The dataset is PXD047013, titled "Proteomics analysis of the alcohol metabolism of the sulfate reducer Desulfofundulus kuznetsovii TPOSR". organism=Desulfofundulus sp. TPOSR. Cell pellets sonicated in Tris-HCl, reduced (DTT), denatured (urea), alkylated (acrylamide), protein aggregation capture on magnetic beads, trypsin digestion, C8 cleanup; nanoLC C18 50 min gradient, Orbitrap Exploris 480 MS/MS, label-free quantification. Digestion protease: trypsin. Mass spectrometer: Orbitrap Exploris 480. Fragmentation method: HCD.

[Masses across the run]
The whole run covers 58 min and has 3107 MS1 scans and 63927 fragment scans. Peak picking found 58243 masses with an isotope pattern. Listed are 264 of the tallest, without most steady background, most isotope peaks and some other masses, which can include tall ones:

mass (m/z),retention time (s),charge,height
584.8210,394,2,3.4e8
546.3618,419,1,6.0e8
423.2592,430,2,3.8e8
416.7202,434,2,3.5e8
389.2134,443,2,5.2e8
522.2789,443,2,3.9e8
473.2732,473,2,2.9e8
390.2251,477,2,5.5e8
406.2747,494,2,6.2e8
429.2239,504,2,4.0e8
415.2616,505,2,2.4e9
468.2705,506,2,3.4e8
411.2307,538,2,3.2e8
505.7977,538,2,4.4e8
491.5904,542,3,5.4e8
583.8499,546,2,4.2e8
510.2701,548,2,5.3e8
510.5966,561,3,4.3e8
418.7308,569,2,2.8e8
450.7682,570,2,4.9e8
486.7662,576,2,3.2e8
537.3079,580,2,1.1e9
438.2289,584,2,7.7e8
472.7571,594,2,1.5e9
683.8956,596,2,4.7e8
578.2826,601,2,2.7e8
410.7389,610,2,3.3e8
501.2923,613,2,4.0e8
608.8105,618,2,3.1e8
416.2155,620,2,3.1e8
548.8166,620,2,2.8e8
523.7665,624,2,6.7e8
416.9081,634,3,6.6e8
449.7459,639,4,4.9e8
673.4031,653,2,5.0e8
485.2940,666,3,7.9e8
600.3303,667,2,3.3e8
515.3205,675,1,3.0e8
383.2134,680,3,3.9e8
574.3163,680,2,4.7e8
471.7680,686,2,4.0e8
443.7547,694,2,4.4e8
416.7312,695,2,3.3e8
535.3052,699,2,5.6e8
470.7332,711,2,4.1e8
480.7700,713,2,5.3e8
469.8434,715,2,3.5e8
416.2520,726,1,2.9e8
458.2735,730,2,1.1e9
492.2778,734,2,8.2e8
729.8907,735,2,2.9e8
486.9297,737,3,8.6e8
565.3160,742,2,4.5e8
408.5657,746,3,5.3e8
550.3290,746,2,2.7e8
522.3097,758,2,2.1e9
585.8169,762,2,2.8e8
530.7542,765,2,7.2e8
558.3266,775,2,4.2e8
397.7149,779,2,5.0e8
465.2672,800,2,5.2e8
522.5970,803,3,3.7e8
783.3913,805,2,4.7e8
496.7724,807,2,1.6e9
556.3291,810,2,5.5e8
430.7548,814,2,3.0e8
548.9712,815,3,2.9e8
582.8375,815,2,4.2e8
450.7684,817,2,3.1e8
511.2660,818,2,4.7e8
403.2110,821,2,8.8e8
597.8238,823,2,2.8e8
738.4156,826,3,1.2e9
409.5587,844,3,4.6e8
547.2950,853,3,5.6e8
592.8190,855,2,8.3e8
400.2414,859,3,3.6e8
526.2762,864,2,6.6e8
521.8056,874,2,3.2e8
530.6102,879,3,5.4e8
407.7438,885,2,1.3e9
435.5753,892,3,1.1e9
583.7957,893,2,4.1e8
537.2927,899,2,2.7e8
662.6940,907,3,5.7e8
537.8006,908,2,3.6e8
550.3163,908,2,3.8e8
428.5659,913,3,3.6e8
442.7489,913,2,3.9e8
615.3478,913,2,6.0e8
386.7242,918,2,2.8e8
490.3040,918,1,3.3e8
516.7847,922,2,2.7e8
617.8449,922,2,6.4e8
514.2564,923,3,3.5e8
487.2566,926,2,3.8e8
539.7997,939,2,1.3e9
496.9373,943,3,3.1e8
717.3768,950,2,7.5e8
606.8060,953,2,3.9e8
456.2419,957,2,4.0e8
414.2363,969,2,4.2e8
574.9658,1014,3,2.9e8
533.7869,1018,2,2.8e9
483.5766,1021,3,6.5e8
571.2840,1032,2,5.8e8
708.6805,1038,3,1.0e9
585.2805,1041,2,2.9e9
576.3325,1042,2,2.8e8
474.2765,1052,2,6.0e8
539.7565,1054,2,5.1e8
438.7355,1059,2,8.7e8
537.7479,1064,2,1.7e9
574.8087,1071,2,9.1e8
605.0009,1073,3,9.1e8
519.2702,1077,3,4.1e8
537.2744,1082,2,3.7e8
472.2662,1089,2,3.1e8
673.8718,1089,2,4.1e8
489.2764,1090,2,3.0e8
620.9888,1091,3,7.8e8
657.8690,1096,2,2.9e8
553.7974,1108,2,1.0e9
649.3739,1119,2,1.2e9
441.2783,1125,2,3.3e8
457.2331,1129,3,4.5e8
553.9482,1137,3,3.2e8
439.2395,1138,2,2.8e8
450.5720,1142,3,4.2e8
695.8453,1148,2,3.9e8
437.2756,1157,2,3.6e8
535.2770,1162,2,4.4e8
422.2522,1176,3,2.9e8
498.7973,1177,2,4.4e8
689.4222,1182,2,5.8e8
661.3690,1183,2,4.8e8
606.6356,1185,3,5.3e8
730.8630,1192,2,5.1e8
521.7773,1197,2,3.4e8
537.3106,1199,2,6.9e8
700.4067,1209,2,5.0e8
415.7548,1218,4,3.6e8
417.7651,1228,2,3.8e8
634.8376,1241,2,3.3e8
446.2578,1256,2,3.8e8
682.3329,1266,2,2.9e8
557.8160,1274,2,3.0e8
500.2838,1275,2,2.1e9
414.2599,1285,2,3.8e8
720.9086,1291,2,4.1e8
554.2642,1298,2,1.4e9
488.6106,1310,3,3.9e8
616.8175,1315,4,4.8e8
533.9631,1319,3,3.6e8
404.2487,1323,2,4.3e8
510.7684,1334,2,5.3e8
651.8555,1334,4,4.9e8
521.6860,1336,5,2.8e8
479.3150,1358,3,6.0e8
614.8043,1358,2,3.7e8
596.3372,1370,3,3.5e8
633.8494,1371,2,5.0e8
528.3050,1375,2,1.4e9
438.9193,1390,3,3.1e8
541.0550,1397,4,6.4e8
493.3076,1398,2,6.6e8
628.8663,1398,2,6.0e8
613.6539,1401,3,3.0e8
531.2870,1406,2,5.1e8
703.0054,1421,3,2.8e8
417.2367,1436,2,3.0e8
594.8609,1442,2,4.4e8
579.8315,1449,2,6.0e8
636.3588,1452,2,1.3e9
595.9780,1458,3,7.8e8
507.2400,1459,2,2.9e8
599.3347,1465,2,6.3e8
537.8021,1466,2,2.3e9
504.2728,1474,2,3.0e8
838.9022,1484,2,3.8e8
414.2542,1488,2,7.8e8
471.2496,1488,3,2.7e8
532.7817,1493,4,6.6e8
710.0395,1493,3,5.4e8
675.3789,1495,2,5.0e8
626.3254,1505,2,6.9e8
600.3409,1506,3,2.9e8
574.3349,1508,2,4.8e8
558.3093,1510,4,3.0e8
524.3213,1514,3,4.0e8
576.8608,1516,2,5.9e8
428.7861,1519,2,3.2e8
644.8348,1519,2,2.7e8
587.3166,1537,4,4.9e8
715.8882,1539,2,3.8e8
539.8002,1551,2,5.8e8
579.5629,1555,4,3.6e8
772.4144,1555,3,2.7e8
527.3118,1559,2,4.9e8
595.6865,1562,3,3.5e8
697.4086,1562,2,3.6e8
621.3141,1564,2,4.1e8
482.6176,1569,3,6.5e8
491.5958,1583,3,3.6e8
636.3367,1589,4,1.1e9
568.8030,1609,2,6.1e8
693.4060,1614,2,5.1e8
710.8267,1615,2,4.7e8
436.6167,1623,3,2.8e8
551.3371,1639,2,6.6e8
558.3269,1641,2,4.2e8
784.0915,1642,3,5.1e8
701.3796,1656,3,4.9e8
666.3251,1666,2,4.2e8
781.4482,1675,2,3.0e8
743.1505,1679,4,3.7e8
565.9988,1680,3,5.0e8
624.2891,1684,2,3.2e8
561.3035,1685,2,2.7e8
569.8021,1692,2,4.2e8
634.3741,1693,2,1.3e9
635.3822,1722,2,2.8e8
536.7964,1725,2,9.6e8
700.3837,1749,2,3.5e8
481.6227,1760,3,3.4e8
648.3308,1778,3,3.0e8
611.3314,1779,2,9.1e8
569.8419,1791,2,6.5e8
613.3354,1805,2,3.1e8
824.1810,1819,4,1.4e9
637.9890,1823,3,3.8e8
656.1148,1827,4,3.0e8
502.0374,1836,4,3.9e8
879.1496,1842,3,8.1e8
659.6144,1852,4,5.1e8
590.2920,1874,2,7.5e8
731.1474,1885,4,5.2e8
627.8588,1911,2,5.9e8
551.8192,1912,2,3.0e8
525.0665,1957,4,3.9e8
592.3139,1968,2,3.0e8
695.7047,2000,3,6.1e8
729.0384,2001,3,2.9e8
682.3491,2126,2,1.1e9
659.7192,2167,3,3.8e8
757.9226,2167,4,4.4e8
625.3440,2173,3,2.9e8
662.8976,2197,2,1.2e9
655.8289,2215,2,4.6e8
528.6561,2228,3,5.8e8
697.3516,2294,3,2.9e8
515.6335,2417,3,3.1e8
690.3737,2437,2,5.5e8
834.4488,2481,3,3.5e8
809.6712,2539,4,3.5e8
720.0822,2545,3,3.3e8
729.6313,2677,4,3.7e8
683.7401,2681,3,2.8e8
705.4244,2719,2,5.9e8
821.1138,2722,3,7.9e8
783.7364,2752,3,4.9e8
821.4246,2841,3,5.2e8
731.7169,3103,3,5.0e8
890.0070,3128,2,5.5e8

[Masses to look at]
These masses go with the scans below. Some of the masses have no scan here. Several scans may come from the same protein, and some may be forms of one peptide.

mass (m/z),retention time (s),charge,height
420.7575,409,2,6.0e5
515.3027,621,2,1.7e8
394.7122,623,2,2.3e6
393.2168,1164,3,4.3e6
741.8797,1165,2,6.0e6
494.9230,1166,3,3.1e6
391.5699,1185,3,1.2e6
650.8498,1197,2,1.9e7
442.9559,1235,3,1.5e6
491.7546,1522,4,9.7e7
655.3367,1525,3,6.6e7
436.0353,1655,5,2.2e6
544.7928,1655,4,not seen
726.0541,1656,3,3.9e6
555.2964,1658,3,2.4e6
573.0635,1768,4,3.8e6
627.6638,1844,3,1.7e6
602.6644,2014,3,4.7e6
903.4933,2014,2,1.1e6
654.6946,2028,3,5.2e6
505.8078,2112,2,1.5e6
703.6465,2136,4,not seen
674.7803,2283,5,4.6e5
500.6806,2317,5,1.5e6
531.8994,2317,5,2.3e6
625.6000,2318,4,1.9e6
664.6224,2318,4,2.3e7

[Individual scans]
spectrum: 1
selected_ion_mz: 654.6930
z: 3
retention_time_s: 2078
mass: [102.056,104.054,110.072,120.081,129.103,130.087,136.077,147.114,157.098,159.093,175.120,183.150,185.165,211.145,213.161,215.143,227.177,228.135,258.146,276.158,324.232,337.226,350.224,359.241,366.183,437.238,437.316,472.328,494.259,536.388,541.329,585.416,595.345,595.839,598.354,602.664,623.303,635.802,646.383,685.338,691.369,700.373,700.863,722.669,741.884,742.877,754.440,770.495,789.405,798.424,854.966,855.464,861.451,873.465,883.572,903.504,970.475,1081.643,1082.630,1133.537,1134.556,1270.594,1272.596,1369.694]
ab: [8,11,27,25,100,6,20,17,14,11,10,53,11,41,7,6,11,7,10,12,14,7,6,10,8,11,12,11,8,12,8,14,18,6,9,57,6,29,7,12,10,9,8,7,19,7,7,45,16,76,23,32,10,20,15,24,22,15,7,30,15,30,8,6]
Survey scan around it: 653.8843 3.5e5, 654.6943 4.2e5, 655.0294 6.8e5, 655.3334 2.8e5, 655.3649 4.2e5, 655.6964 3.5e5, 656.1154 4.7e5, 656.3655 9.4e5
Ions assigned: y1 = 147.114 | y2 = 276.158 | y7 = 855.464 | y8 = 970.475 | y9 = 1133.537 | y10 = 1270.594 | y10(2+) = 635.802 | y11 = 1369.694 | y11(2+) = 685.338 | y12(2+) = 741.884 | y13(2+) = 798.424 | y14(2+) = 854.966 | y15(2+) = 903.504 | y15(3+) = 602.664 | b2 = 157.098 | y1-17 = 130.087 | y2-18 = 258.146 | y13-18(2+) = 789.405 | b11-18(2+) = 595.839 | a2 = 129.103 | internal PL-28 = 183.150 | internal LV-28 = 185.165 | internal PL = 211.145 | internal LV = 213.161 | internal LI = 227.177 | internal PLI = 324.232 | internal PLIL = 437.316 | immonium E = 102.056 | immonium H = 110.072 | immonium Y = 136.077
Call: GVPLILVHYDTYTTIEK, very strong
Protein: DRTGG domain-containing protein (SAMN02745219_01242, A0A1M6EMC6, Desulfofundulus thermosubterraneus)

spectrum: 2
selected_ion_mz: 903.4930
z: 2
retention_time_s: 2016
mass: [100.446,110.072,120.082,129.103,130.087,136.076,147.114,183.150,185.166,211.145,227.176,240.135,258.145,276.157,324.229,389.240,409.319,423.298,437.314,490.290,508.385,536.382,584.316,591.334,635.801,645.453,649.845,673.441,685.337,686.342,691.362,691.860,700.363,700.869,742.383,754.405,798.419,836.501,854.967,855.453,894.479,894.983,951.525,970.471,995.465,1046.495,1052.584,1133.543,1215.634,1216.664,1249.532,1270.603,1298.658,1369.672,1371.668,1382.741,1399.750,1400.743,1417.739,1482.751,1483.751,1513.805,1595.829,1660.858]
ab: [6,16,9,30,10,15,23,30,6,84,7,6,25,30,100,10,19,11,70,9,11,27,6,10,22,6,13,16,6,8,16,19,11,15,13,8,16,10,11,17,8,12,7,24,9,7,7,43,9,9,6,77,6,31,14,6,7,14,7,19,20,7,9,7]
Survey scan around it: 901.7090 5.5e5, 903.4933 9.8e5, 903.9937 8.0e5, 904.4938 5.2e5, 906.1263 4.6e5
Relative to scan 1, this peptide measures about 156.09 Da lighter. The peaks in common include that scan's y8, y9, y10, y10(2+), y11, y11(2+), y13(2+) and y14(2+).
Ions assigned: y1 = 147.114 | y2 = 276.157 | y3 = 389.240 | y4 = 490.290 | y5 = 591.334 | y6 = 754.405 | y7 = 855.453 | y8 = 970.471 | y9 = 1133.543 | y10 = 1270.603 | y10(2+) = 635.801 | y11 = 1369.672 | y11(2+) = 685.337 | y12 = 1482.751 | y13 = 1595.829 | y13(2+) = 798.419 | y14(2+) = 854.967 | b2 = 211.145 | b3 = 324.229 | b4 = 437.314 | b5 = 536.382 | b6 = 673.441 | b7 = 836.501 | b8 = 951.525 | b9 = 1052.584 | b10 = 1215.634 | b12 = 1417.739 | y1-18 = 129.103 | y1-17 = 130.087 | y2-18 = 258.145 | b11-18 = 1298.658 | b11-18(2+) = 649.845 | b12-18 = 1399.750 | b12-18(2+) = 700.363 | a2 = 183.150 | a4 = 409.319 | a5 = 508.385 | parent-18(2+) = 894.479 | parent-17(2+) = 894.983 | internal LI = 227.176 | immonium H = 110.072 | immonium Y = 136.076 | b12-18(2+)+i = 700.869 | y12+i = 1483.751
Call: PLILVHYDTYTTIEK, very strong
Protein: DRTGG domain-containing protein (SAMN02745219_01242, A0A1M6EMC6, Desulfofundulus thermosubterraneus)

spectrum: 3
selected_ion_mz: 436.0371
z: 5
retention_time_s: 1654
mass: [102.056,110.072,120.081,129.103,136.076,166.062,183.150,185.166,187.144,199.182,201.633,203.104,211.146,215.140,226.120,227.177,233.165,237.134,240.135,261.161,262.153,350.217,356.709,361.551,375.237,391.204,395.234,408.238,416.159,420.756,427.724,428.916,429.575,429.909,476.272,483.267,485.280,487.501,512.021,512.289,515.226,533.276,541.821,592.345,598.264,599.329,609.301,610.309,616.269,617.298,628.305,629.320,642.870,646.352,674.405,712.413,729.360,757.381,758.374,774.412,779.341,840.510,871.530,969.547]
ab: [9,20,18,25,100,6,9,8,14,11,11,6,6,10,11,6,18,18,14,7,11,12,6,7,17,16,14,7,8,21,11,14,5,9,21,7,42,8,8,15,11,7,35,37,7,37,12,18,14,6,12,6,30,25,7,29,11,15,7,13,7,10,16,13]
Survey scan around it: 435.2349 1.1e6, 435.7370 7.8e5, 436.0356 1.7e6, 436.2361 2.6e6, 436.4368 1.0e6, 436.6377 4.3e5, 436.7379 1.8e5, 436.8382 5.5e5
Ions assigned: y2 = 262.153 | y3 = 375.237 | y4 = 512.289 | y5 = 599.329 | y6 = 712.413 | y6(2+) = 356.709 | y7 = 840.510 | y7(2+) = 420.756 | y8 = 969.547 | y8(2+) = 485.280 | y9(2+) = 541.821 | y9(3+) = 361.551 | y10(2+) = 592.345 | y10(3+) = 395.234 | y11(2+) = 642.870 | y11(3+) = 428.916 | y12(3+) = 483.267 | b3 = 350.217 | b5 = 628.305 | b6 = 729.360 | y8-18(2+) = 476.272 | b5-18 = 610.309 | a2 = 185.166 | internal TI-28 = 187.144 | internal TT = 203.104 | internal TI = 215.140 | internal VH = 237.134 | internal HYD = 416.159 | internal VHYD = 515.226 | immonium E = 102.056 | immonium H = 110.072 | immonium Y = 136.076
Call: LVHYDTYTTIEKISHLSR, very strong
Protein: DRTGG domain-containing protein (SAMN02745219_01242, A0A1M6EMC6, Desulfofundulus thermosubterraneus)

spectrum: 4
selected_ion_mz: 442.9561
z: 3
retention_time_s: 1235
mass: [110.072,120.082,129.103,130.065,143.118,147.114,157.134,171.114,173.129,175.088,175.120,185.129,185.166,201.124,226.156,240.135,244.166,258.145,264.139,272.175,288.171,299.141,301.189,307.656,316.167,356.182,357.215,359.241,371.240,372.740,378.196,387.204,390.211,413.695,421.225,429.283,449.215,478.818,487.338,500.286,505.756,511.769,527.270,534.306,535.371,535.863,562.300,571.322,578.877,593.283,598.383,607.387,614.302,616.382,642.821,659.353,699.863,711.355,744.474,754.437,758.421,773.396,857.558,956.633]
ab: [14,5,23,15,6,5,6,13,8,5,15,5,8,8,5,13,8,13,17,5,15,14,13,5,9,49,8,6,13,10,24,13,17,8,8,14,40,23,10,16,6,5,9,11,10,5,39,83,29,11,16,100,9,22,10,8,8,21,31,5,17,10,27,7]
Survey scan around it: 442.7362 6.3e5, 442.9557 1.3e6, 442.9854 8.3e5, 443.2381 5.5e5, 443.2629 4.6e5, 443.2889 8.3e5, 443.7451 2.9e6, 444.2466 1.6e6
Ions assigned: y1 = 175.120 | y4 = 487.338 | y5 = 616.382 | y6 = 744.474 | y6(2+) = 372.740 | y7 = 857.558 | y7(2+) = 429.283 | y8 = 956.633 | y8(2+) = 478.818 | y10(2+) = 578.877 | y11(2+) = 607.387 | b2 = 171.114 | b3 = 258.145 | y11-18(2+) = 598.383 | b3-18 = 240.135 | a2 = 143.118 | internal GSLV = 357.215
Call: LGSLVIKEALKR, very strong
Protein: acetyl-CoA C-acetyltransferase (GFC01_17625, A0A6N7IWV7, Desulfofundulus thermobenzoicus)

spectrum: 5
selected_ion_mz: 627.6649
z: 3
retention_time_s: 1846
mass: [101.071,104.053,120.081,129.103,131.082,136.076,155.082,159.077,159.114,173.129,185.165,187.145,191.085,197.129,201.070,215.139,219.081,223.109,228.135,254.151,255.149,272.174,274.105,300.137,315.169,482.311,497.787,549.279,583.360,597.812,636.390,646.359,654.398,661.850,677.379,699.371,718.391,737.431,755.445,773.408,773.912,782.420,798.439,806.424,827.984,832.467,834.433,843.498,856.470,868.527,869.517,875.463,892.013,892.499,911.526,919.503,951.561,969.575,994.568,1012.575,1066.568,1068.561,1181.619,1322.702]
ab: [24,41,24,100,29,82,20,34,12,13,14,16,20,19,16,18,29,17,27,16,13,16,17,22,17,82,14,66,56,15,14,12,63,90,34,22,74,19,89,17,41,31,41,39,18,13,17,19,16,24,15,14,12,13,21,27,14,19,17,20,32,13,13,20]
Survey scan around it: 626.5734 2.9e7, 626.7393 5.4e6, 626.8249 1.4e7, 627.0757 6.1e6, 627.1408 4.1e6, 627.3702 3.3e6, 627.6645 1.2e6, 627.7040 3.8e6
Ions assigned: no ion series assigned
Call: none found

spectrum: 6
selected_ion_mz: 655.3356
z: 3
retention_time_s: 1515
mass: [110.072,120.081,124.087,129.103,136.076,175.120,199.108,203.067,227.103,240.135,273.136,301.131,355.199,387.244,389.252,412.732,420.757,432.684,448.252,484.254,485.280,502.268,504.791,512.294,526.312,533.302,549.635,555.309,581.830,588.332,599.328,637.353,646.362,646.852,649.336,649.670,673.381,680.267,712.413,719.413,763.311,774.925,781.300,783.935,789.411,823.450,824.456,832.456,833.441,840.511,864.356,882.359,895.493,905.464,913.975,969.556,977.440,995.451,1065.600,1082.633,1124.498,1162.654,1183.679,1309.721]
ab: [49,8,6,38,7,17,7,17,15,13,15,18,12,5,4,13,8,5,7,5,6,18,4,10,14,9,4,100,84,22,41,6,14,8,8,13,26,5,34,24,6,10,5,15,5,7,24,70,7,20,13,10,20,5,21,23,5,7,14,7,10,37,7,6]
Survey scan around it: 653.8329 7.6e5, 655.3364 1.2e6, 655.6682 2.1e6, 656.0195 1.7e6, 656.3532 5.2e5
Relative to scan 3, this peptide measures about 212.16 Da lighter. Recurring here: that scan's y4, y5, y6, y7, y7(2+), y8 and y8(2+).
Ions assigned: y1 = 175.120 | y4 = 512.294 | y5 = 599.328 | y6 = 712.413 | y7 = 840.511 | y7(2+) = 420.757 | y8 = 969.556 | y8(2+) = 485.280 | y9 = 1082.633 | y10 = 1183.679 | y13(2+) = 774.925 | y15(2+) = 913.975 | b2 = 301.131 | b5 = 680.267 | b7 = 882.359 | b8 = 995.451 | b9 = 1124.498 | y9-17 = 1065.600 | y9-17(2+) = 533.302 | y15-17(2+) = 905.464 | b6-18 = 763.311 | b7-18 = 864.356 | b7-18(2+) = 432.684 | b8-18 = 977.440 | a2 = 273.136 | parent-18(3+) = 649.336 | parent-17(3+) = 649.670 | immonium H = 110.072 | immonium Y = 136.076
Call: HYDTYTTIEKISHLSR, very strong
Protein: DRTGG domain-containing protein (SAMN02745219_01242, A0A1M6EMC6, Desulfofundulus thermosubterraneus)

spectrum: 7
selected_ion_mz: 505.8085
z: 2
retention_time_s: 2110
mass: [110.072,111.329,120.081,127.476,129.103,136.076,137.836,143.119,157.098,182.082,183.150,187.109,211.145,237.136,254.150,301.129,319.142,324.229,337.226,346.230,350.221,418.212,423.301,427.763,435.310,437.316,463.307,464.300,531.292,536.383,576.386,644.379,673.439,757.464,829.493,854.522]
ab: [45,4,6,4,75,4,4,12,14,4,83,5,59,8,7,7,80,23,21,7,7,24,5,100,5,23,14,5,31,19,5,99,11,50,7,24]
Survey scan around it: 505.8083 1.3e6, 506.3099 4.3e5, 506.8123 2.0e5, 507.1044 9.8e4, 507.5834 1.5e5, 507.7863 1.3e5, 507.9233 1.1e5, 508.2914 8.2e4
Relative to scan 1, this peptide measures about 951.45 Da lighter. Shared peaks include scan 1's b2. Moved by the same mass: that scan's y9 to 182.082 (y1 here), y10 to 319.142 (y2 here).
Ions assigned: y1 = 182.082 | y2 = 319.142 | y3 = 418.212 | y4 = 531.292 | y5 = 644.379 | y6 = 757.464 | y7 = 854.522 | y7(2+) = 427.763 | b2 = 157.098 | b3 = 254.150 | y2-18 = 301.129 | a2 = 129.103 | internal PL-28 = 183.150 | internal PL = 211.145 | internal VH = 237.136 | internal PLI = 324.229 | internal LVH = 350.221 | internal VPLI = 423.301 | internal PLIL = 437.316 | internal ILVH = 463.307 | internal PLILV = 536.383 | internal PLILVH = 673.439 | immonium H = 110.072 | immonium Y = 136.076
Call: GVPLILVHY, very strong
Protein: DRTGG domain-containing protein (SAMN02745219_01242, A0A1M6EMC6, Desulfofundulus thermosubterraneus)

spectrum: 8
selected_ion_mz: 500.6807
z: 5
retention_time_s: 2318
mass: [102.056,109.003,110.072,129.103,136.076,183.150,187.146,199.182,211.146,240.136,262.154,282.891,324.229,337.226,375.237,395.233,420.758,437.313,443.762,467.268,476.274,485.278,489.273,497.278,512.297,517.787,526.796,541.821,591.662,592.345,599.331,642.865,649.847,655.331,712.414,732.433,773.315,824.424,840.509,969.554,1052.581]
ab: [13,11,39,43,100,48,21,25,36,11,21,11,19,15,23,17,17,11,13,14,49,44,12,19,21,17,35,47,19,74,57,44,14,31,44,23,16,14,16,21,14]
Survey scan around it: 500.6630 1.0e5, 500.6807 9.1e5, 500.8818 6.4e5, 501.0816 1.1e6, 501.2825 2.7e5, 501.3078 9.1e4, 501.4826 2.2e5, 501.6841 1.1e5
Against scan 3, this peptide measures about 323.22 Da heavier. Recurring here: that scan's y7, y7(2+), y8, y8(2+), y9(2+), y10(2+), y10(3+) and y11(2+). Shifted by that mass: scan 3's b6 to 1052.581 (b9 here).
Ions assigned: y2 = 262.154 | y3 = 375.237 | y4 = 512.297 | y5 = 599.331 | y6 = 712.414 | y7 = 840.509 | y7(2+) = 420.758 | y8 = 969.554 | y8(2+) = 485.278 | y9(2+) = 541.821 | y10(2+) = 592.345 | y10(3+) = 395.233 | y11(2+) = 642.865 | y16(3+) = 655.331 | b2 = 211.146 | b3 = 324.229 | b4 = 437.313 | b6(2+) = 337.226 | b8(2+) = 476.274 | b9 = 1052.581 | b9(2+) = 526.796 | b8-18(2+) = 467.268 | b9-18(2+) = 517.787 | b11-18(2+) = 649.847 | a2 = 183.150 | parent-17(5+) = 497.278 | immonium E = 102.056 | immonium H = 110.072 | immonium Y = 136.076
Call: PLILVHYDTYTTIEKISHLSR, very strong
Protein: DRTGG domain-containing protein (SAMN02745219_01242, A0A1M6EMC6, Desulfofundulus thermosubterraneus)

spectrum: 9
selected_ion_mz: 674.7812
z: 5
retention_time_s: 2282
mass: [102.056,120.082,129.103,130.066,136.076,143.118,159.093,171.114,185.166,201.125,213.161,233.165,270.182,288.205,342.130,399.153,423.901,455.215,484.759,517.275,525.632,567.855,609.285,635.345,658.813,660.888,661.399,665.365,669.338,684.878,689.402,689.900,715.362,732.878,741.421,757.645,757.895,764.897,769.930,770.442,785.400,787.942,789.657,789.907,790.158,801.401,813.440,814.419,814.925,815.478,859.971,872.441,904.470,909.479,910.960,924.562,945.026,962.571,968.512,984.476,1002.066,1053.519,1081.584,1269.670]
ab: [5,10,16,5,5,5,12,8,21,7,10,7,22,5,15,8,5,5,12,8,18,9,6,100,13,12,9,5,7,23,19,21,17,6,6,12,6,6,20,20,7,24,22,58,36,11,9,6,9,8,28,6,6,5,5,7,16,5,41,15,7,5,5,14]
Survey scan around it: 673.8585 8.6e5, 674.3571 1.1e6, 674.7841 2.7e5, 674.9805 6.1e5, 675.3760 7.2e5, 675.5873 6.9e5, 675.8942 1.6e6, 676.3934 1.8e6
Ions assigned: no ion series assigned
Call: not identified

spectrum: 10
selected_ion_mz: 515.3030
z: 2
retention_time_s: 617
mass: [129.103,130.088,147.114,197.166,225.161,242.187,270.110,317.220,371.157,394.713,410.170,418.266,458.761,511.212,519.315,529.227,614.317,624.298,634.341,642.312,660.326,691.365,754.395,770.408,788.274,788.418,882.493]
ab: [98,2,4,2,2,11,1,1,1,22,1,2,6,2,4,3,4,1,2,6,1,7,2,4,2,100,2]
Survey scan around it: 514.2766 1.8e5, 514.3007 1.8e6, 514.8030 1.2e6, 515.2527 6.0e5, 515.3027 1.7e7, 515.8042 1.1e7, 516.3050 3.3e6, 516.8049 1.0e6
Ions assigned: y1 = 147.114 | y3 = 317.220 | y4 = 418.266 | y5 = 519.315 | y6 = 634.341 | y7 = 691.365 | y8 = 788.418 | y8(2+) = 394.713 | y9(2+) = 458.761 | b2 = 242.187 | b8 = 770.408 | y1-18 = 129.103 | y1-17 = 130.088 | b2-17 = 225.161 | internal PGD = 270.110 | internal PGDT = 371.157 | internal PGDTTG = 529.227
Call: LKPGDTTGIK, very strong
Protein: DRTGG domain-containing protein (SAMN02745219_01242, A0A1M6EMC6, Desulfofundulus thermosubterraneus)

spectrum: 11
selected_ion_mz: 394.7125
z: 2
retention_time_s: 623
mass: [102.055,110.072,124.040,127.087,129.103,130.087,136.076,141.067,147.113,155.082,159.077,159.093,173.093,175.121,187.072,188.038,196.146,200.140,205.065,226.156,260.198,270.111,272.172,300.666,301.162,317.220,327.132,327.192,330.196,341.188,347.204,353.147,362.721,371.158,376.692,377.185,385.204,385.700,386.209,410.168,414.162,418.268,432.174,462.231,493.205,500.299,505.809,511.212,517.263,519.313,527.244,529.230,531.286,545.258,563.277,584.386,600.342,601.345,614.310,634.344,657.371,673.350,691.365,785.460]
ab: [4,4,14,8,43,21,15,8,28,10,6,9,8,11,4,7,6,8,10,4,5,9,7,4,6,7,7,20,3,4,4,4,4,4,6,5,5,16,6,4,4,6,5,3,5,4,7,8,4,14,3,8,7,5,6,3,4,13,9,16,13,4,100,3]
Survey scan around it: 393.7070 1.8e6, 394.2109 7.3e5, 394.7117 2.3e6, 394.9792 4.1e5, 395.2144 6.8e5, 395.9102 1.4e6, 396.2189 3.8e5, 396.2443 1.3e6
Against scan 10, this peptide measures about 241.18 Da lighter. Recurring here: scan 10's y1, y3, y4, y5, y6 and y7. Moved by the same mass: that scan's b8 to 529.230 (b6 here).
Ions assigned: y1 = 147.113 | y2 = 260.198 | y3 = 317.220 | y4 = 418.268 | y5 = 519.313 | y6 = 634.344 | y7 = 691.365 | b2 = 155.082 | b3 = 270.111 | b4 = 371.158 | b6 = 529.230 | y1-18 = 129.103 | y1-17 = 130.087 | y7-18 = 673.350 | b4-18 = 353.147 | b6-18 = 511.212 | a2 = 127.087 | internal TG-18 = 141.067 | internal TG = 159.077
Call: PGDTTGIK, very strong
Protein: DRTGG domain-containing protein (SAMN02745219_01242, A0A1M6EMC6, Desulfofundulus thermosubterraneus)

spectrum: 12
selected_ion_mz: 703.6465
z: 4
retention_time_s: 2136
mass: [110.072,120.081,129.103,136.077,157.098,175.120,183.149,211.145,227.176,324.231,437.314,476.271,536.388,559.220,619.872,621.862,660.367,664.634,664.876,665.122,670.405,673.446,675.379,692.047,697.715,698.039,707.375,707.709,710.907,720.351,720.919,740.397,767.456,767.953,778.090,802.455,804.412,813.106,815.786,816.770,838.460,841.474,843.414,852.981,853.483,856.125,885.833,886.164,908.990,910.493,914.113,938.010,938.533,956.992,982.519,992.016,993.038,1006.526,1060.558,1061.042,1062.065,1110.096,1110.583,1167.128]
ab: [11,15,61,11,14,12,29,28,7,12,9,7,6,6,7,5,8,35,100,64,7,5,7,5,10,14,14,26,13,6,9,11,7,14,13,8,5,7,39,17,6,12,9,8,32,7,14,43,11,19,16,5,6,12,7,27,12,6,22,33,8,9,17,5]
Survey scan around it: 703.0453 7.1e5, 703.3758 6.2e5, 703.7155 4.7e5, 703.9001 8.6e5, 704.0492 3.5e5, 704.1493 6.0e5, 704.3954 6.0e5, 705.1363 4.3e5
Against scan 1, this peptide measures about 849.50 Da heavier. The peaks in common include scan 1's b2. Moved by the same mass, divided by the ion's charge: scan 1's y10(2+) to 1060.558 (y17(2+) here), y11(2+) to 1110.096 (y18(2+) here), y15(3+) to 885.833 (y22(3+) here).
Ions assigned: y1 = 175.120 | y10(2+) = 619.872 | y11(2+) = 670.405 | y12(2+) = 720.919 | y13(2+) = 802.455 | y14(2+) = 852.981 | y15(2+) = 910.493 | y16(2+) = 992.016 | y17(2+) = 1060.558 | y17(3+) = 707.375 | y18(2+) = 1110.096 | y18(3+) = 740.397 | y19(3+) = 778.090 | y20(3+) = 815.786 | y21(3+) = 853.483 | y22(3+) = 885.833 | b2 = 157.098 | a2 = 129.103 | internal PLI = 324.231 | internal PLIL = 437.314 | internal PLILV = 536.388 | internal PLILVH = 673.446 | immonium H = 110.072 | immonium Y = 136.077 | y17(3+)+i = 707.709 | y22(3+)+i = 886.164
Call: GVPLILVHYDTYTTIEKISHLSRR, very strong
Protein: DRTGG domain-containing protein (SAMN02745219_01242, A0A1M6EMC6, Desulfofundulus thermosubterraneus)

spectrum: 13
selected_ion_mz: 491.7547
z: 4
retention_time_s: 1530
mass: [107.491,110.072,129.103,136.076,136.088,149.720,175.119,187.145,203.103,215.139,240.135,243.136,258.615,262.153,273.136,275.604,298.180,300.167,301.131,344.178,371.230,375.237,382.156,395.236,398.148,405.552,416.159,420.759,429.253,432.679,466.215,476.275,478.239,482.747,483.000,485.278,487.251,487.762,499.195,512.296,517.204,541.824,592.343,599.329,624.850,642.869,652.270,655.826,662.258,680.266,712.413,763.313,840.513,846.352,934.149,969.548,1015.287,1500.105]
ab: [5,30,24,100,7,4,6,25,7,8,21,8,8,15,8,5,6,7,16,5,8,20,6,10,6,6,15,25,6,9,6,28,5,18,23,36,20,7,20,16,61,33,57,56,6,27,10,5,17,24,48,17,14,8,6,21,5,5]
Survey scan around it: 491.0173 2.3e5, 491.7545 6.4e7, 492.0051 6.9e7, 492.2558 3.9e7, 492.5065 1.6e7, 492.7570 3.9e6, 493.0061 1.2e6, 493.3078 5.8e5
Same neutral mass as scan 6, at another charge and at about the same time. The peaks in common include scan 6's y1, y4, y5, y6, y7, y7(2+), y8 and y8(2+).
Ions assigned: y1 = 175.119 | y2 = 262.153 | y3 = 375.237 | y4 = 512.296 | y5 = 599.329 | y5(2+) = 300.167 | y6 = 712.413 | y7 = 840.513 | y7(2+) = 420.759 | y8 = 969.548 | y8(2+) = 485.278 | y9(2+) = 541.824 | y10(2+) = 592.343 | y10(3+) = 395.236 | y11(2+) = 642.869 | b2 = 301.131 | b3 = 416.159 | b4 = 517.204 | b5 = 680.266 | y8-18(2+) = 476.275 | b3-18 = 398.148 | b4-18 = 499.195 | b5-18 = 662.258 | b6-18 = 763.313 | b6-18(2+) = 382.156 | b7-18(2+) = 432.679 | a2 = 273.136 | parent-18(4+) = 487.251 | internal TI-28 = 187.145 | internal TT = 203.103 | internal TI = 215.139 | internal IE = 243.136 | internal IEK = 371.230 | immonium H = 110.072 | immonium Y = 136.076
Call: HYDTYTTIEKISHLSR, very strong
Protein: DRTGG domain-containing protein (SAMN02745219_01242, A0A1M6EMC6, Desulfofundulus thermosubterraneus)

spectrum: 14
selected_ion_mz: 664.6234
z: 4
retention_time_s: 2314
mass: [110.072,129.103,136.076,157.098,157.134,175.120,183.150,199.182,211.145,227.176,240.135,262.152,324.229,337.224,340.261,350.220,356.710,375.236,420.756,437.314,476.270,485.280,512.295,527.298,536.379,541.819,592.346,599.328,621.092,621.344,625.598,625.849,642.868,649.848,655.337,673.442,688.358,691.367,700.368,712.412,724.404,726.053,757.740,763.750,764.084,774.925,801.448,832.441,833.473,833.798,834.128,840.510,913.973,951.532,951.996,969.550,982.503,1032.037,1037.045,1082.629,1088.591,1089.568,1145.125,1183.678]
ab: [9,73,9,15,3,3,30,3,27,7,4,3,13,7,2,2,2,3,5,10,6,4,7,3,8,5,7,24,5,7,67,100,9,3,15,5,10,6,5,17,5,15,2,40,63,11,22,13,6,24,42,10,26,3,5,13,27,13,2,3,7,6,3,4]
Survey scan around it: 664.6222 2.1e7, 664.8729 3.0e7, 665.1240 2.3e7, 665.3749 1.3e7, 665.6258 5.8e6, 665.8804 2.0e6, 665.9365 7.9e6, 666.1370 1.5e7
Relative to scan 12, the neutral mass is about 156.09 Da lighter. Shared peaks include that scan's b2 and y1. Moved by the same mass, divided by the ion's charge: scan 12's y10(2+) to 541.819 (y9(2+) here), y11(2+) to 592.346 (y10(2+) here), y12(2+) to 642.868 (y11(2+) here), y13(2+) to 724.404 (y12(2+) here), y14(2+) to 774.925 (y13(2+) here).
Ions assigned: y1 = 175.120 | y2 = 262.152 | y3 = 375.236 | y4 = 512.295 | y5 = 599.328 | y6 = 712.412 | y6(2+) = 356.710 | y7 = 840.510 | y7(2+) = 420.756 | y8 = 969.550 | y8(2+) = 485.280 | y9 = 1082.629 | y9(2+) = 541.819 | y10 = 1183.678 | y10(2+) = 592.346 | y11(2+) = 642.868 | y12(2+) = 724.404 | y13(2+) = 774.925 | y14(2+) = 832.441 | y15(2+) = 913.973 | y16(2+) = 982.503 | y16(3+) = 655.337 | y17(2+) = 1032.037 | y17(3+) = 688.358 | y18(2+) = 1088.591 | y18(3+) = 726.053 | y19(2+) = 1145.125 | y19(3+) = 763.750 | y20(3+) = 801.448 | y21(3+) = 833.798 | y21(4+) = 625.598 | b2 = 157.098 | y8-18 = 951.532 | y8-18(2+) = 476.270 | a2 = 129.103 | internal PL-28 = 183.150 | internal LI-28 = 199.182 | internal PL = 211.145 | internal LI = 227.176 | internal PLI = 324.229 | internal LIL = 340.261 | internal LVH = 350.220 | internal PLIL = 437.314 | internal PLILV = 536.379 | internal PLILVH = 673.442 | immonium H = 110.072 | immonium Y = 136.076 | y21(4+)+i = 625.849 | y19(3+)+i = 764.084 | y21(3+)+i = 834.128
Call: GVPLILVHYDTYTTIEKISHLSR, very strong
Protein: DRTGG domain-containing protein (SAMN02745219_01242, A0A1M6EMC6, Desulfofundulus thermosubterraneus)

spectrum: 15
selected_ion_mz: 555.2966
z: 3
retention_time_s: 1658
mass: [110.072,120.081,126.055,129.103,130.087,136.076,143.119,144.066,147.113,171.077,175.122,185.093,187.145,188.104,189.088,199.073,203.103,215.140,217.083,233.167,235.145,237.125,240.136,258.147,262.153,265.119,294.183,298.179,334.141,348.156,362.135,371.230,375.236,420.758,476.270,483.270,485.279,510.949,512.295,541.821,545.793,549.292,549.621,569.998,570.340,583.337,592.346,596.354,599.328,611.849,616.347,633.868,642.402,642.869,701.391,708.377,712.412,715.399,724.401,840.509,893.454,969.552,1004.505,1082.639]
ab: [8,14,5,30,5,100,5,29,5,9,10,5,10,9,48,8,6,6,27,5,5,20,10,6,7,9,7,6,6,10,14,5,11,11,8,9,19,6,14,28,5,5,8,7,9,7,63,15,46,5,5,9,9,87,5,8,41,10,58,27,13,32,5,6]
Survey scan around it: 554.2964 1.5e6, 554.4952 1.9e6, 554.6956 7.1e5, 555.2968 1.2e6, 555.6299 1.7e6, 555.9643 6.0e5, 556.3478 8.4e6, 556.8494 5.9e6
Compared with scan 6, this peptide measures about 300.12 Da lighter. Recurring here: scan 6's y4, y5, y6, y7, y7(2+), y8, y8(2+) and y9.
Ions assigned: y1 = 175.122 | y2 = 262.153 | y3 = 375.236 | y4 = 512.295 | y5 = 599.328 | y6 = 712.412 | y7 = 840.509 | y7(2+) = 420.758 | y8 = 969.552 | y8(2+) = 485.279 | y9 = 1082.639 | y9(2+) = 541.821 | y10(2+) = 592.346 | y11(2+) = 642.869 | y12(2+) = 724.401 | y12(3+) = 483.270 | b2 = 217.083 | y8-18(2+) = 476.270 | y10-18(2+) = 583.337 | y11-18(2+) = 633.868 | y12-18(2+) = 715.399 | b2-18 = 199.073 | b3-18 = 362.135 | a2 = 189.088 | parent-18(3+) = 549.292 | parent-17(3+) = 549.621 | internal TT-18 = 185.093 | internal TI-28 = 187.145 | internal TT = 203.103 | internal TI = 215.140 | internal TY-28 = 237.125 | internal EK-18 = 240.136 | internal EK = 258.147 | internal TY = 265.119 | internal IEK = 371.230 | immonium H = 110.072 | immonium Y = 136.076
Call: DTYTTIEKISHLSR, very strong
Protein: DRTGG domain-containing protein (SAMN02745219_01242, A0A1M6EMC6, Desulfofundulus thermosubterraneus)

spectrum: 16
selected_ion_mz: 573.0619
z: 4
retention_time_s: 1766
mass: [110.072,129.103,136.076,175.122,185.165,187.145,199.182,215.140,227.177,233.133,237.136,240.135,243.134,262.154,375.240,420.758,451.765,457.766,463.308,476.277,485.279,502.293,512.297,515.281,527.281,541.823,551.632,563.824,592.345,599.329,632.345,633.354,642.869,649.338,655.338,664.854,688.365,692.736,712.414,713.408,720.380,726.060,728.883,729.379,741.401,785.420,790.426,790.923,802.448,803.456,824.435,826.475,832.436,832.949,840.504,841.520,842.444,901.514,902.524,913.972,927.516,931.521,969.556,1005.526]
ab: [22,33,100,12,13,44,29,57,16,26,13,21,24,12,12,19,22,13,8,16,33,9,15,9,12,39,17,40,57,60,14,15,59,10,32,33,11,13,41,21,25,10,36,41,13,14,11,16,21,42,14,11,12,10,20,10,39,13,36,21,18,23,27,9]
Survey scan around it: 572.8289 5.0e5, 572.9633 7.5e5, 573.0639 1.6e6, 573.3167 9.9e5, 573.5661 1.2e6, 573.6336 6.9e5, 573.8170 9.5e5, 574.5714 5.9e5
Against scan 3, this peptide measures about 113.07 Da heavier. Recurring here: that scan's y6, y7, y7(2+), y8, y8(2+), y9(2+), y10(2+) and y11(2+). Shifted by that mass: that scan's b6 to 842.444 (b7 here).
Ions assigned: y1 = 175.122 | y2 = 262.154 | y3 = 375.240 | y4 = 512.297 | y5 = 599.329 | y6 = 712.414 | y7 = 840.504 | y7(2+) = 420.758 | y8 = 969.556 | y8(2+) = 485.279 | y9(2+) = 541.823 | y10(2+) = 592.345 | y11(2+) = 642.869 | y14(2+) = 832.436 | y15(2+) = 913.972 | y16(3+) = 655.338 | y17(3+) = 688.365 | y18(3+) = 726.060 | b2 = 227.177 | b4 = 463.308 | b6 = 741.401 | b7 = 842.444 | b8 = 1005.526 | y8-18(2+) = 476.277 | b7-18 = 824.435 | a2 = 199.182 | internal TI-28 = 187.145 | internal TI = 215.140 | internal VH = 237.136 | internal IE = 243.134 | immonium H = 110.072 | immonium Y = 136.076
Call: ILVHYDTYTTIEKISHLSR, very strong
Protein: DRTGG domain-containing protein (SAMN02745219_01242, A0A1M6EMC6, Desulfofundulus thermosubterraneus)

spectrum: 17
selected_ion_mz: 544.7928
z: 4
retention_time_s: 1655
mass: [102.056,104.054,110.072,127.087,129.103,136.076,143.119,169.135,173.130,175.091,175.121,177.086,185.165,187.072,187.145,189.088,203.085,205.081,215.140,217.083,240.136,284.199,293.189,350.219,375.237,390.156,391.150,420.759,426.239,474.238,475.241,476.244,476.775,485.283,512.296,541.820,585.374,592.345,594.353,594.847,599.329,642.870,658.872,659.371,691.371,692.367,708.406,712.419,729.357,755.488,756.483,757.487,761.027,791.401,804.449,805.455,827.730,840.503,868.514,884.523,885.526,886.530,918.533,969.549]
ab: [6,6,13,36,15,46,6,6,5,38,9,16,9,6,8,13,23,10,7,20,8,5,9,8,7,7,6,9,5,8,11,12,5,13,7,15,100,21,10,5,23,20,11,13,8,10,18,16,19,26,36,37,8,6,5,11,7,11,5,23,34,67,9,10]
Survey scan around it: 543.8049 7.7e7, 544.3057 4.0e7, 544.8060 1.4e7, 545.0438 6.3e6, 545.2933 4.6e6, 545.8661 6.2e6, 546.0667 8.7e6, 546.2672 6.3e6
Same neutral mass as scan 3, at another charge and at about the same time. The peaks in common include scan 3's y6, y7, y7(2+), y8, y8(2+), y9(2+), y10(2+) and y11(2+).
Ions assigned: y1 = 175.121 | y3 = 375.237 | y4 = 512.296 | y5 = 599.329 | y6 = 712.419 | y7 = 840.503 | y7(2+) = 420.759 | y8 = 969.549 | y8(2+) = 485.283 | y9(2+) = 541.820 | y10(2+) = 592.345 | y11(2+) = 642.870 | b3 = 350.219 | b6 = 729.357 | a2 = 185.165 | immonium E = 102.056 | immonium H = 110.072 | immonium Y = 136.076
Call: LVHYDTYTTIEKISHLSR, very strong
Protein: DRTGG domain-containing protein (SAMN02745219_01242, A0A1M6EMC6, Desulfofundulus thermosubterraneus)

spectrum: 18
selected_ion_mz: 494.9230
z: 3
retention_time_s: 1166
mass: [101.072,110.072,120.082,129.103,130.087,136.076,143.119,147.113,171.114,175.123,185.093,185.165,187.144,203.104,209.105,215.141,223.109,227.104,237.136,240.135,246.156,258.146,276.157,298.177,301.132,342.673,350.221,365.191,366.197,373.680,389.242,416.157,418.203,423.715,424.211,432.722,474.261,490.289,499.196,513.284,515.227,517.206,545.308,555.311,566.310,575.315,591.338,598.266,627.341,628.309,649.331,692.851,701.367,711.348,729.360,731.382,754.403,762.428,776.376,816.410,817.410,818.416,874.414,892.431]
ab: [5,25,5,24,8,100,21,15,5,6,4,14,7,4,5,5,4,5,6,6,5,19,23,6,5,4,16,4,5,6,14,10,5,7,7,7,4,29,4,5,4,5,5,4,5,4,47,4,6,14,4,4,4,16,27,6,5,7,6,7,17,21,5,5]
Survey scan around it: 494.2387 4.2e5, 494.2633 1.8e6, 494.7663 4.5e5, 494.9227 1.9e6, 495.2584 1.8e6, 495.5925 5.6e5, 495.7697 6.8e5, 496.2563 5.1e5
Compared with scan 2, this peptide measures about 323.22 Da lighter. Shared peaks include scan 2's y1, y2, y3, y4, y5 and y6. Moved by the same mass: that scan's b6 to 350.221 (b3 here), b7 to 513.284 (b4 here), b8 to 628.309 (b5 here), b9 to 729.360 (b6 here).
Ions assigned: y1 = 147.113 | y2 = 276.157 | y3 = 389.242 | y4 = 490.289 | y5 = 591.338 | y6 = 754.403 | b3 = 350.221 | b4 = 513.284 | b5 = 628.309 | b6 = 729.360 | b7 = 892.431 | y1-18 = 129.103 | y1-17 = 130.087 | y2-18 = 258.146 | y4-17(2+) = 237.136 | b6-18 = 711.348 | b7-18 = 874.414 | a2 = 185.165 | a6 = 701.367 | internal TT-18 = 185.093 | internal TI-28 = 187.144 | internal TT = 203.104 | internal TI = 215.141 | internal HY = 301.132 | internal HYD = 416.157 | internal VHYD = 515.227 | internal HYDT = 517.206 | immonium H = 110.072 | immonium Y = 136.076
Call: LVHYDTYTTIEK, very strong
Protein: DRTGG domain-containing protein (SAMN02745219_01242, A0A1M6EMC6, Desulfofundulus thermosubterraneus)

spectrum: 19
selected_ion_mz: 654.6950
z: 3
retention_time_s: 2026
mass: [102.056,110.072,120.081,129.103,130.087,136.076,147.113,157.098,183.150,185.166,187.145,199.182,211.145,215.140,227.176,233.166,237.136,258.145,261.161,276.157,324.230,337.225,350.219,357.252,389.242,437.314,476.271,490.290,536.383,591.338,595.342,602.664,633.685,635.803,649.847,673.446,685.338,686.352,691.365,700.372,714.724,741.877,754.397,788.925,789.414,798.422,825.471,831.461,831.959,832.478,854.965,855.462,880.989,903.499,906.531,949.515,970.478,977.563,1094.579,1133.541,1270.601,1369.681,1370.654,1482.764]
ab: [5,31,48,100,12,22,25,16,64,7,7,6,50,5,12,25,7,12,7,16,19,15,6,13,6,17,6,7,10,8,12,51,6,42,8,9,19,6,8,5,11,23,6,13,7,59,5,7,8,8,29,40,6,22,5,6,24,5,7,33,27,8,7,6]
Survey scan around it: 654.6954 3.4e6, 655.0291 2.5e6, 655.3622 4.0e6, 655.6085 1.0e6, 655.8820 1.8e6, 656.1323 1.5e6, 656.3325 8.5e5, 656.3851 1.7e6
The same precursor as scan 1. Shared peaks include that scan's y10(2+), y11, y11(2+), y12(2+), y13(2+), y14(2+), y15(2+) and y15(3+).
Ions assigned: y1 = 147.113 | y2 = 276.157 | y3 = 389.242 | y4 = 490.290 | y5 = 591.338 | y6 = 754.397 | y8 = 970.478 | y9 = 1133.541 | y10 = 1270.601 | y10(2+) = 635.803 | y11 = 1369.681 | y11(2+) = 685.338 | y12 = 1482.764 | y12(2+) = 741.877 | y13(2+) = 798.422 | y14(2+) = 854.965 | y15(2+) = 903.499 | y15(3+) = 602.664 | b2 = 157.098 | y1-17 = 130.087 | y2-18 = 258.145 | y4-17(2+) = 237.136 | y13-18(2+) = 789.414 | a2 = 129.103 | internal PL-28 = 183.150 | internal TI-28 = 187.145 | internal LI-28 = 199.182 | internal PL = 211.145 | internal TI = 215.140 | internal LI = 227.176 | internal PLI = 324.230 | internal LVH = 350.219 | internal PLIL = 437.314 | internal PLILV = 536.383 | internal PLILVH = 673.446 | immonium E = 102.056 | immonium H = 110.072 | immonium Y = 136.076 | y14(2+)+i = 855.462
Call: GVPLILVHYDTYTTIEK, very strong
Protein: DRTGG domain-containing protein (SAMN02745219_01242, A0A1M6EMC6, Desulfofundulus thermosubterraneus)

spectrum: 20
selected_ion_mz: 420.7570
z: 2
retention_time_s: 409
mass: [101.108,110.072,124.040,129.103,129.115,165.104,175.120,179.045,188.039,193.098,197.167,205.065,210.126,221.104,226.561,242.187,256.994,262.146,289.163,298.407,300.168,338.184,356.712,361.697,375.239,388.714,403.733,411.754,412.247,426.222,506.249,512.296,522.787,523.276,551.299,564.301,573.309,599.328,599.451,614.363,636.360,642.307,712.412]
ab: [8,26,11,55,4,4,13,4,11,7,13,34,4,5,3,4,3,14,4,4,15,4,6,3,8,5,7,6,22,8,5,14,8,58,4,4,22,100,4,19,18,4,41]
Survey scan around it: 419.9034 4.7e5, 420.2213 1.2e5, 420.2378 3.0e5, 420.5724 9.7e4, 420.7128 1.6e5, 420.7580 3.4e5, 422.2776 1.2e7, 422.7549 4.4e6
Compared with scan 15, the neutral mass is about 823.37 Da lighter. Recurring here: scan 15's y1, y3, y4, y5 and y6.
Ions assigned: y1 = 175.120 | y3 = 375.239 | y4 = 512.296 | y5 = 599.328 | y5(2+) = 300.168 | y6 = 712.412 | y6(2+) = 356.712 | b2 = 242.187 | a1 = 101.108 | parent-18(2+) = 411.754 | parent-17(2+) = 412.247 | internal ISH = 338.184 | immonium H = 110.072 | immonium R = 129.115
Call: KISHLSR, very strong
Protein: DRTGG domain-containing protein (SAMN02745219_01242, A0A1M6EMC6, Desulfofundulus thermosubterraneus)

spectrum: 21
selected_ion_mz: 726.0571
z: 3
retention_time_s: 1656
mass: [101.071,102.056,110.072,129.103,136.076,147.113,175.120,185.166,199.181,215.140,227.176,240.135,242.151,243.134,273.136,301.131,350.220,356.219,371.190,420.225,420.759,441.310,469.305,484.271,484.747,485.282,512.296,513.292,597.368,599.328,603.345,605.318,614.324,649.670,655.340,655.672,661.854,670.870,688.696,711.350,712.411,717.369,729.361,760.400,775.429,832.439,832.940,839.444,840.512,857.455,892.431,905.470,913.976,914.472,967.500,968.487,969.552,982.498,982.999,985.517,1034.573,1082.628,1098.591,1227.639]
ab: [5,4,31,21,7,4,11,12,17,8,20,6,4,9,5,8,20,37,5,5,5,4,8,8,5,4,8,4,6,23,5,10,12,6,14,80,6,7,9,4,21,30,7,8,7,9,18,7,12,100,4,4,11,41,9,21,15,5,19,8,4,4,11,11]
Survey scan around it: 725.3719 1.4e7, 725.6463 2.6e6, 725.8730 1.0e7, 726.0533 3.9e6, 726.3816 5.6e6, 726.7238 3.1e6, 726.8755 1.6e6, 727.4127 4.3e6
The same neutral mass as scan 3, at another charge and at about the same time. Recurring here: that scan's b6, y4, y5, y6, y7, y7(2+), y8 and y8(2+).
Ions assigned: y1 = 175.120 | y4 = 512.296 | y5 = 599.328 | y6 = 712.411 | y7 = 840.512 | y7(2+) = 420.759 | y8 = 969.552 | y8(2+) = 485.282 | y9 = 1082.628 | y14(2+) = 832.439 | y15(2+) = 913.976 | y16(2+) = 982.498 | y16(3+) = 655.340 | b3 = 350.220 | b6 = 729.361 | b7 = 892.431 | b14(2+) = 832.940 | y15-17(2+) = 905.470 | b6-18 = 711.350 | a2 = 185.166 | immonium E = 102.056 | immonium H = 110.072 | immonium Y = 136.076
Call: LVHYDTYTTIEKISHLSR, very strong
Protein: DRTGG domain-containing protein (SAMN02745219_01242, A0A1M6EMC6, Desulfofundulus thermosubterraneus)

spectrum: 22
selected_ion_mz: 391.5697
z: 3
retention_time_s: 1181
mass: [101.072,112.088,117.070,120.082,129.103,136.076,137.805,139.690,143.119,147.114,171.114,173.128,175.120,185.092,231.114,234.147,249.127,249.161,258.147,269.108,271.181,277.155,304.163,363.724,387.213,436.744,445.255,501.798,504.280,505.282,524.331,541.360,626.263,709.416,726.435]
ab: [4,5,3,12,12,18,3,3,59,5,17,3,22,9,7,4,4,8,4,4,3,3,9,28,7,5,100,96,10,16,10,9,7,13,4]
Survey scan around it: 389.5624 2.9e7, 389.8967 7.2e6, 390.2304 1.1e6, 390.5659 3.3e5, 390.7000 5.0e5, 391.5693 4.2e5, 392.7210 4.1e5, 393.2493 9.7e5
Ions assigned: y1 = 175.120 | y4 = 541.360 | y4(2+) = 271.181 | y6 = 726.435 | y6(2+) = 363.724 | y7(2+) = 445.255 | y8(2+) = 501.798 | b2 = 171.114 | b5 = 504.280 | y4-17 = 524.331 | y6-17 = 709.416 | y7-17(2+) = 436.744 | a2 = 143.119 | internal LY-28 = 249.161 | internal LY = 277.155 | immonium Q = 101.072 | immonium R-17 = 112.088 | immonium Y = 136.076
Call: GLLYGQPLRR, very strong
Protein: DUF7680 domain-containing protein (SAMN02745219_00715, A0A1M6CPZ3, Desulfofundulus thermosubterraneus)

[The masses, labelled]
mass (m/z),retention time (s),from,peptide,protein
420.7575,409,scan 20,KISHLSR,DRTGG domain-containing protein (A0A1M6EMC6)
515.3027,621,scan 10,LKPGDTTGIK,DRTGG domain-containing protein (A0A1M6EMC6)
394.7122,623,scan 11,PGDTTGIK,DRTGG domain-containing protein (A0A1M6EMC6)
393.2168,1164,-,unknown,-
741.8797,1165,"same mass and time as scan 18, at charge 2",LVHYDTYTTIEK,DRTGG domain-containing protein (A0A1M6EMC6)
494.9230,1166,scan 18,LVHYDTYTTIEK,DRTGG domain-containing protein (A0A1M6EMC6)
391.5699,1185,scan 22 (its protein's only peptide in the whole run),GLLYGQPLRR,DUF7680 domain-containing protein (A0A1M6CPZ3) (rests on one peptide)
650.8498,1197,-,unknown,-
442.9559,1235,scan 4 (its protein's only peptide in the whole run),LGSLVIKEALKR,acetyl-CoA C-acetyltransferase (A0A6N7IWV7) (rests on one peptide)
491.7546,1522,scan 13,HYDTYTTIEKISHLSR,DRTGG domain-containing protein (A0A1M6EMC6)
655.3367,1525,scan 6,HYDTYTTIEKISHLSR,DRTGG domain-containing protein (A0A1M6EMC6)
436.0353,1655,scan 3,LVHYDTYTTIEKISHLSR,DRTGG domain-containing protein (A0A1M6EMC6)
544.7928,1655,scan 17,LVHYDTYTTIEKISHLSR,DRTGG domain-containing protein (A0A1M6EMC6)
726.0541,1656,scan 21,LVHYDTYTTIEKISHLSR,DRTGG domain-containing protein (A0A1M6EMC6)
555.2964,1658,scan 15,DTYTTIEKISHLSR,DRTGG domain-containing protein (A0A1M6EMC6)
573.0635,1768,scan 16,ILVHYDTYTTIEKISHLSR,DRTGG domain-containing protein (A0A1M6EMC6)
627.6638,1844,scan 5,unknown,-
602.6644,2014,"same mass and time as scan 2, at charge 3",PLILVHYDTYTTIEK,DRTGG domain-containing protein (A0A1M6EMC6)
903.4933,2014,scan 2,PLILVHYDTYTTIEK,DRTGG domain-containing protein (A0A1M6EMC6)
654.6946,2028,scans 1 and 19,GVPLILVHYDTYTTIEK,DRTGG domain-containing protein (A0A1M6EMC6)
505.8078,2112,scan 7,GVPLILVHY,DRTGG domain-containing protein (A0A1M6EMC6)
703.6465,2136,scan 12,GVPLILVHYDTYTTIEKISHLSRR,DRTGG domain-containing protein (A0A1M6EMC6)
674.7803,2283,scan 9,unknown,-
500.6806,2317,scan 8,PLILVHYDTYTTIEKISHLSR,DRTGG domain-containing protein (A0A1M6EMC6)
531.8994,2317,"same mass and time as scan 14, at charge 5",GVPLILVHYDTYTTIEKISHLSR,DRTGG domain-containing protein (A0A1M6EMC6)
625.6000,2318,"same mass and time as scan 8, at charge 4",PLILVHYDTYTTIEKISHLSR,DRTGG domain-containing protein (A0A1M6EMC6)
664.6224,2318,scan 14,GVPLILVHYDTYTTIEKISHLSR,DRTGG domain-containing protein (A0A1M6EMC6)

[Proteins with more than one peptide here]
- Scans 1, 2, 3, 6, 7, 8, 10, 11, 12, 13, 14, 15, 16, 17, 18, 19, 20 and 21: 14 peptides of DRTGG domain-containing protein (SAMN02745219_01242, A0A1M6EMC6, Desulfofundulus thermosubterraneus). These scans cover residues 296-329 of its 349 residues.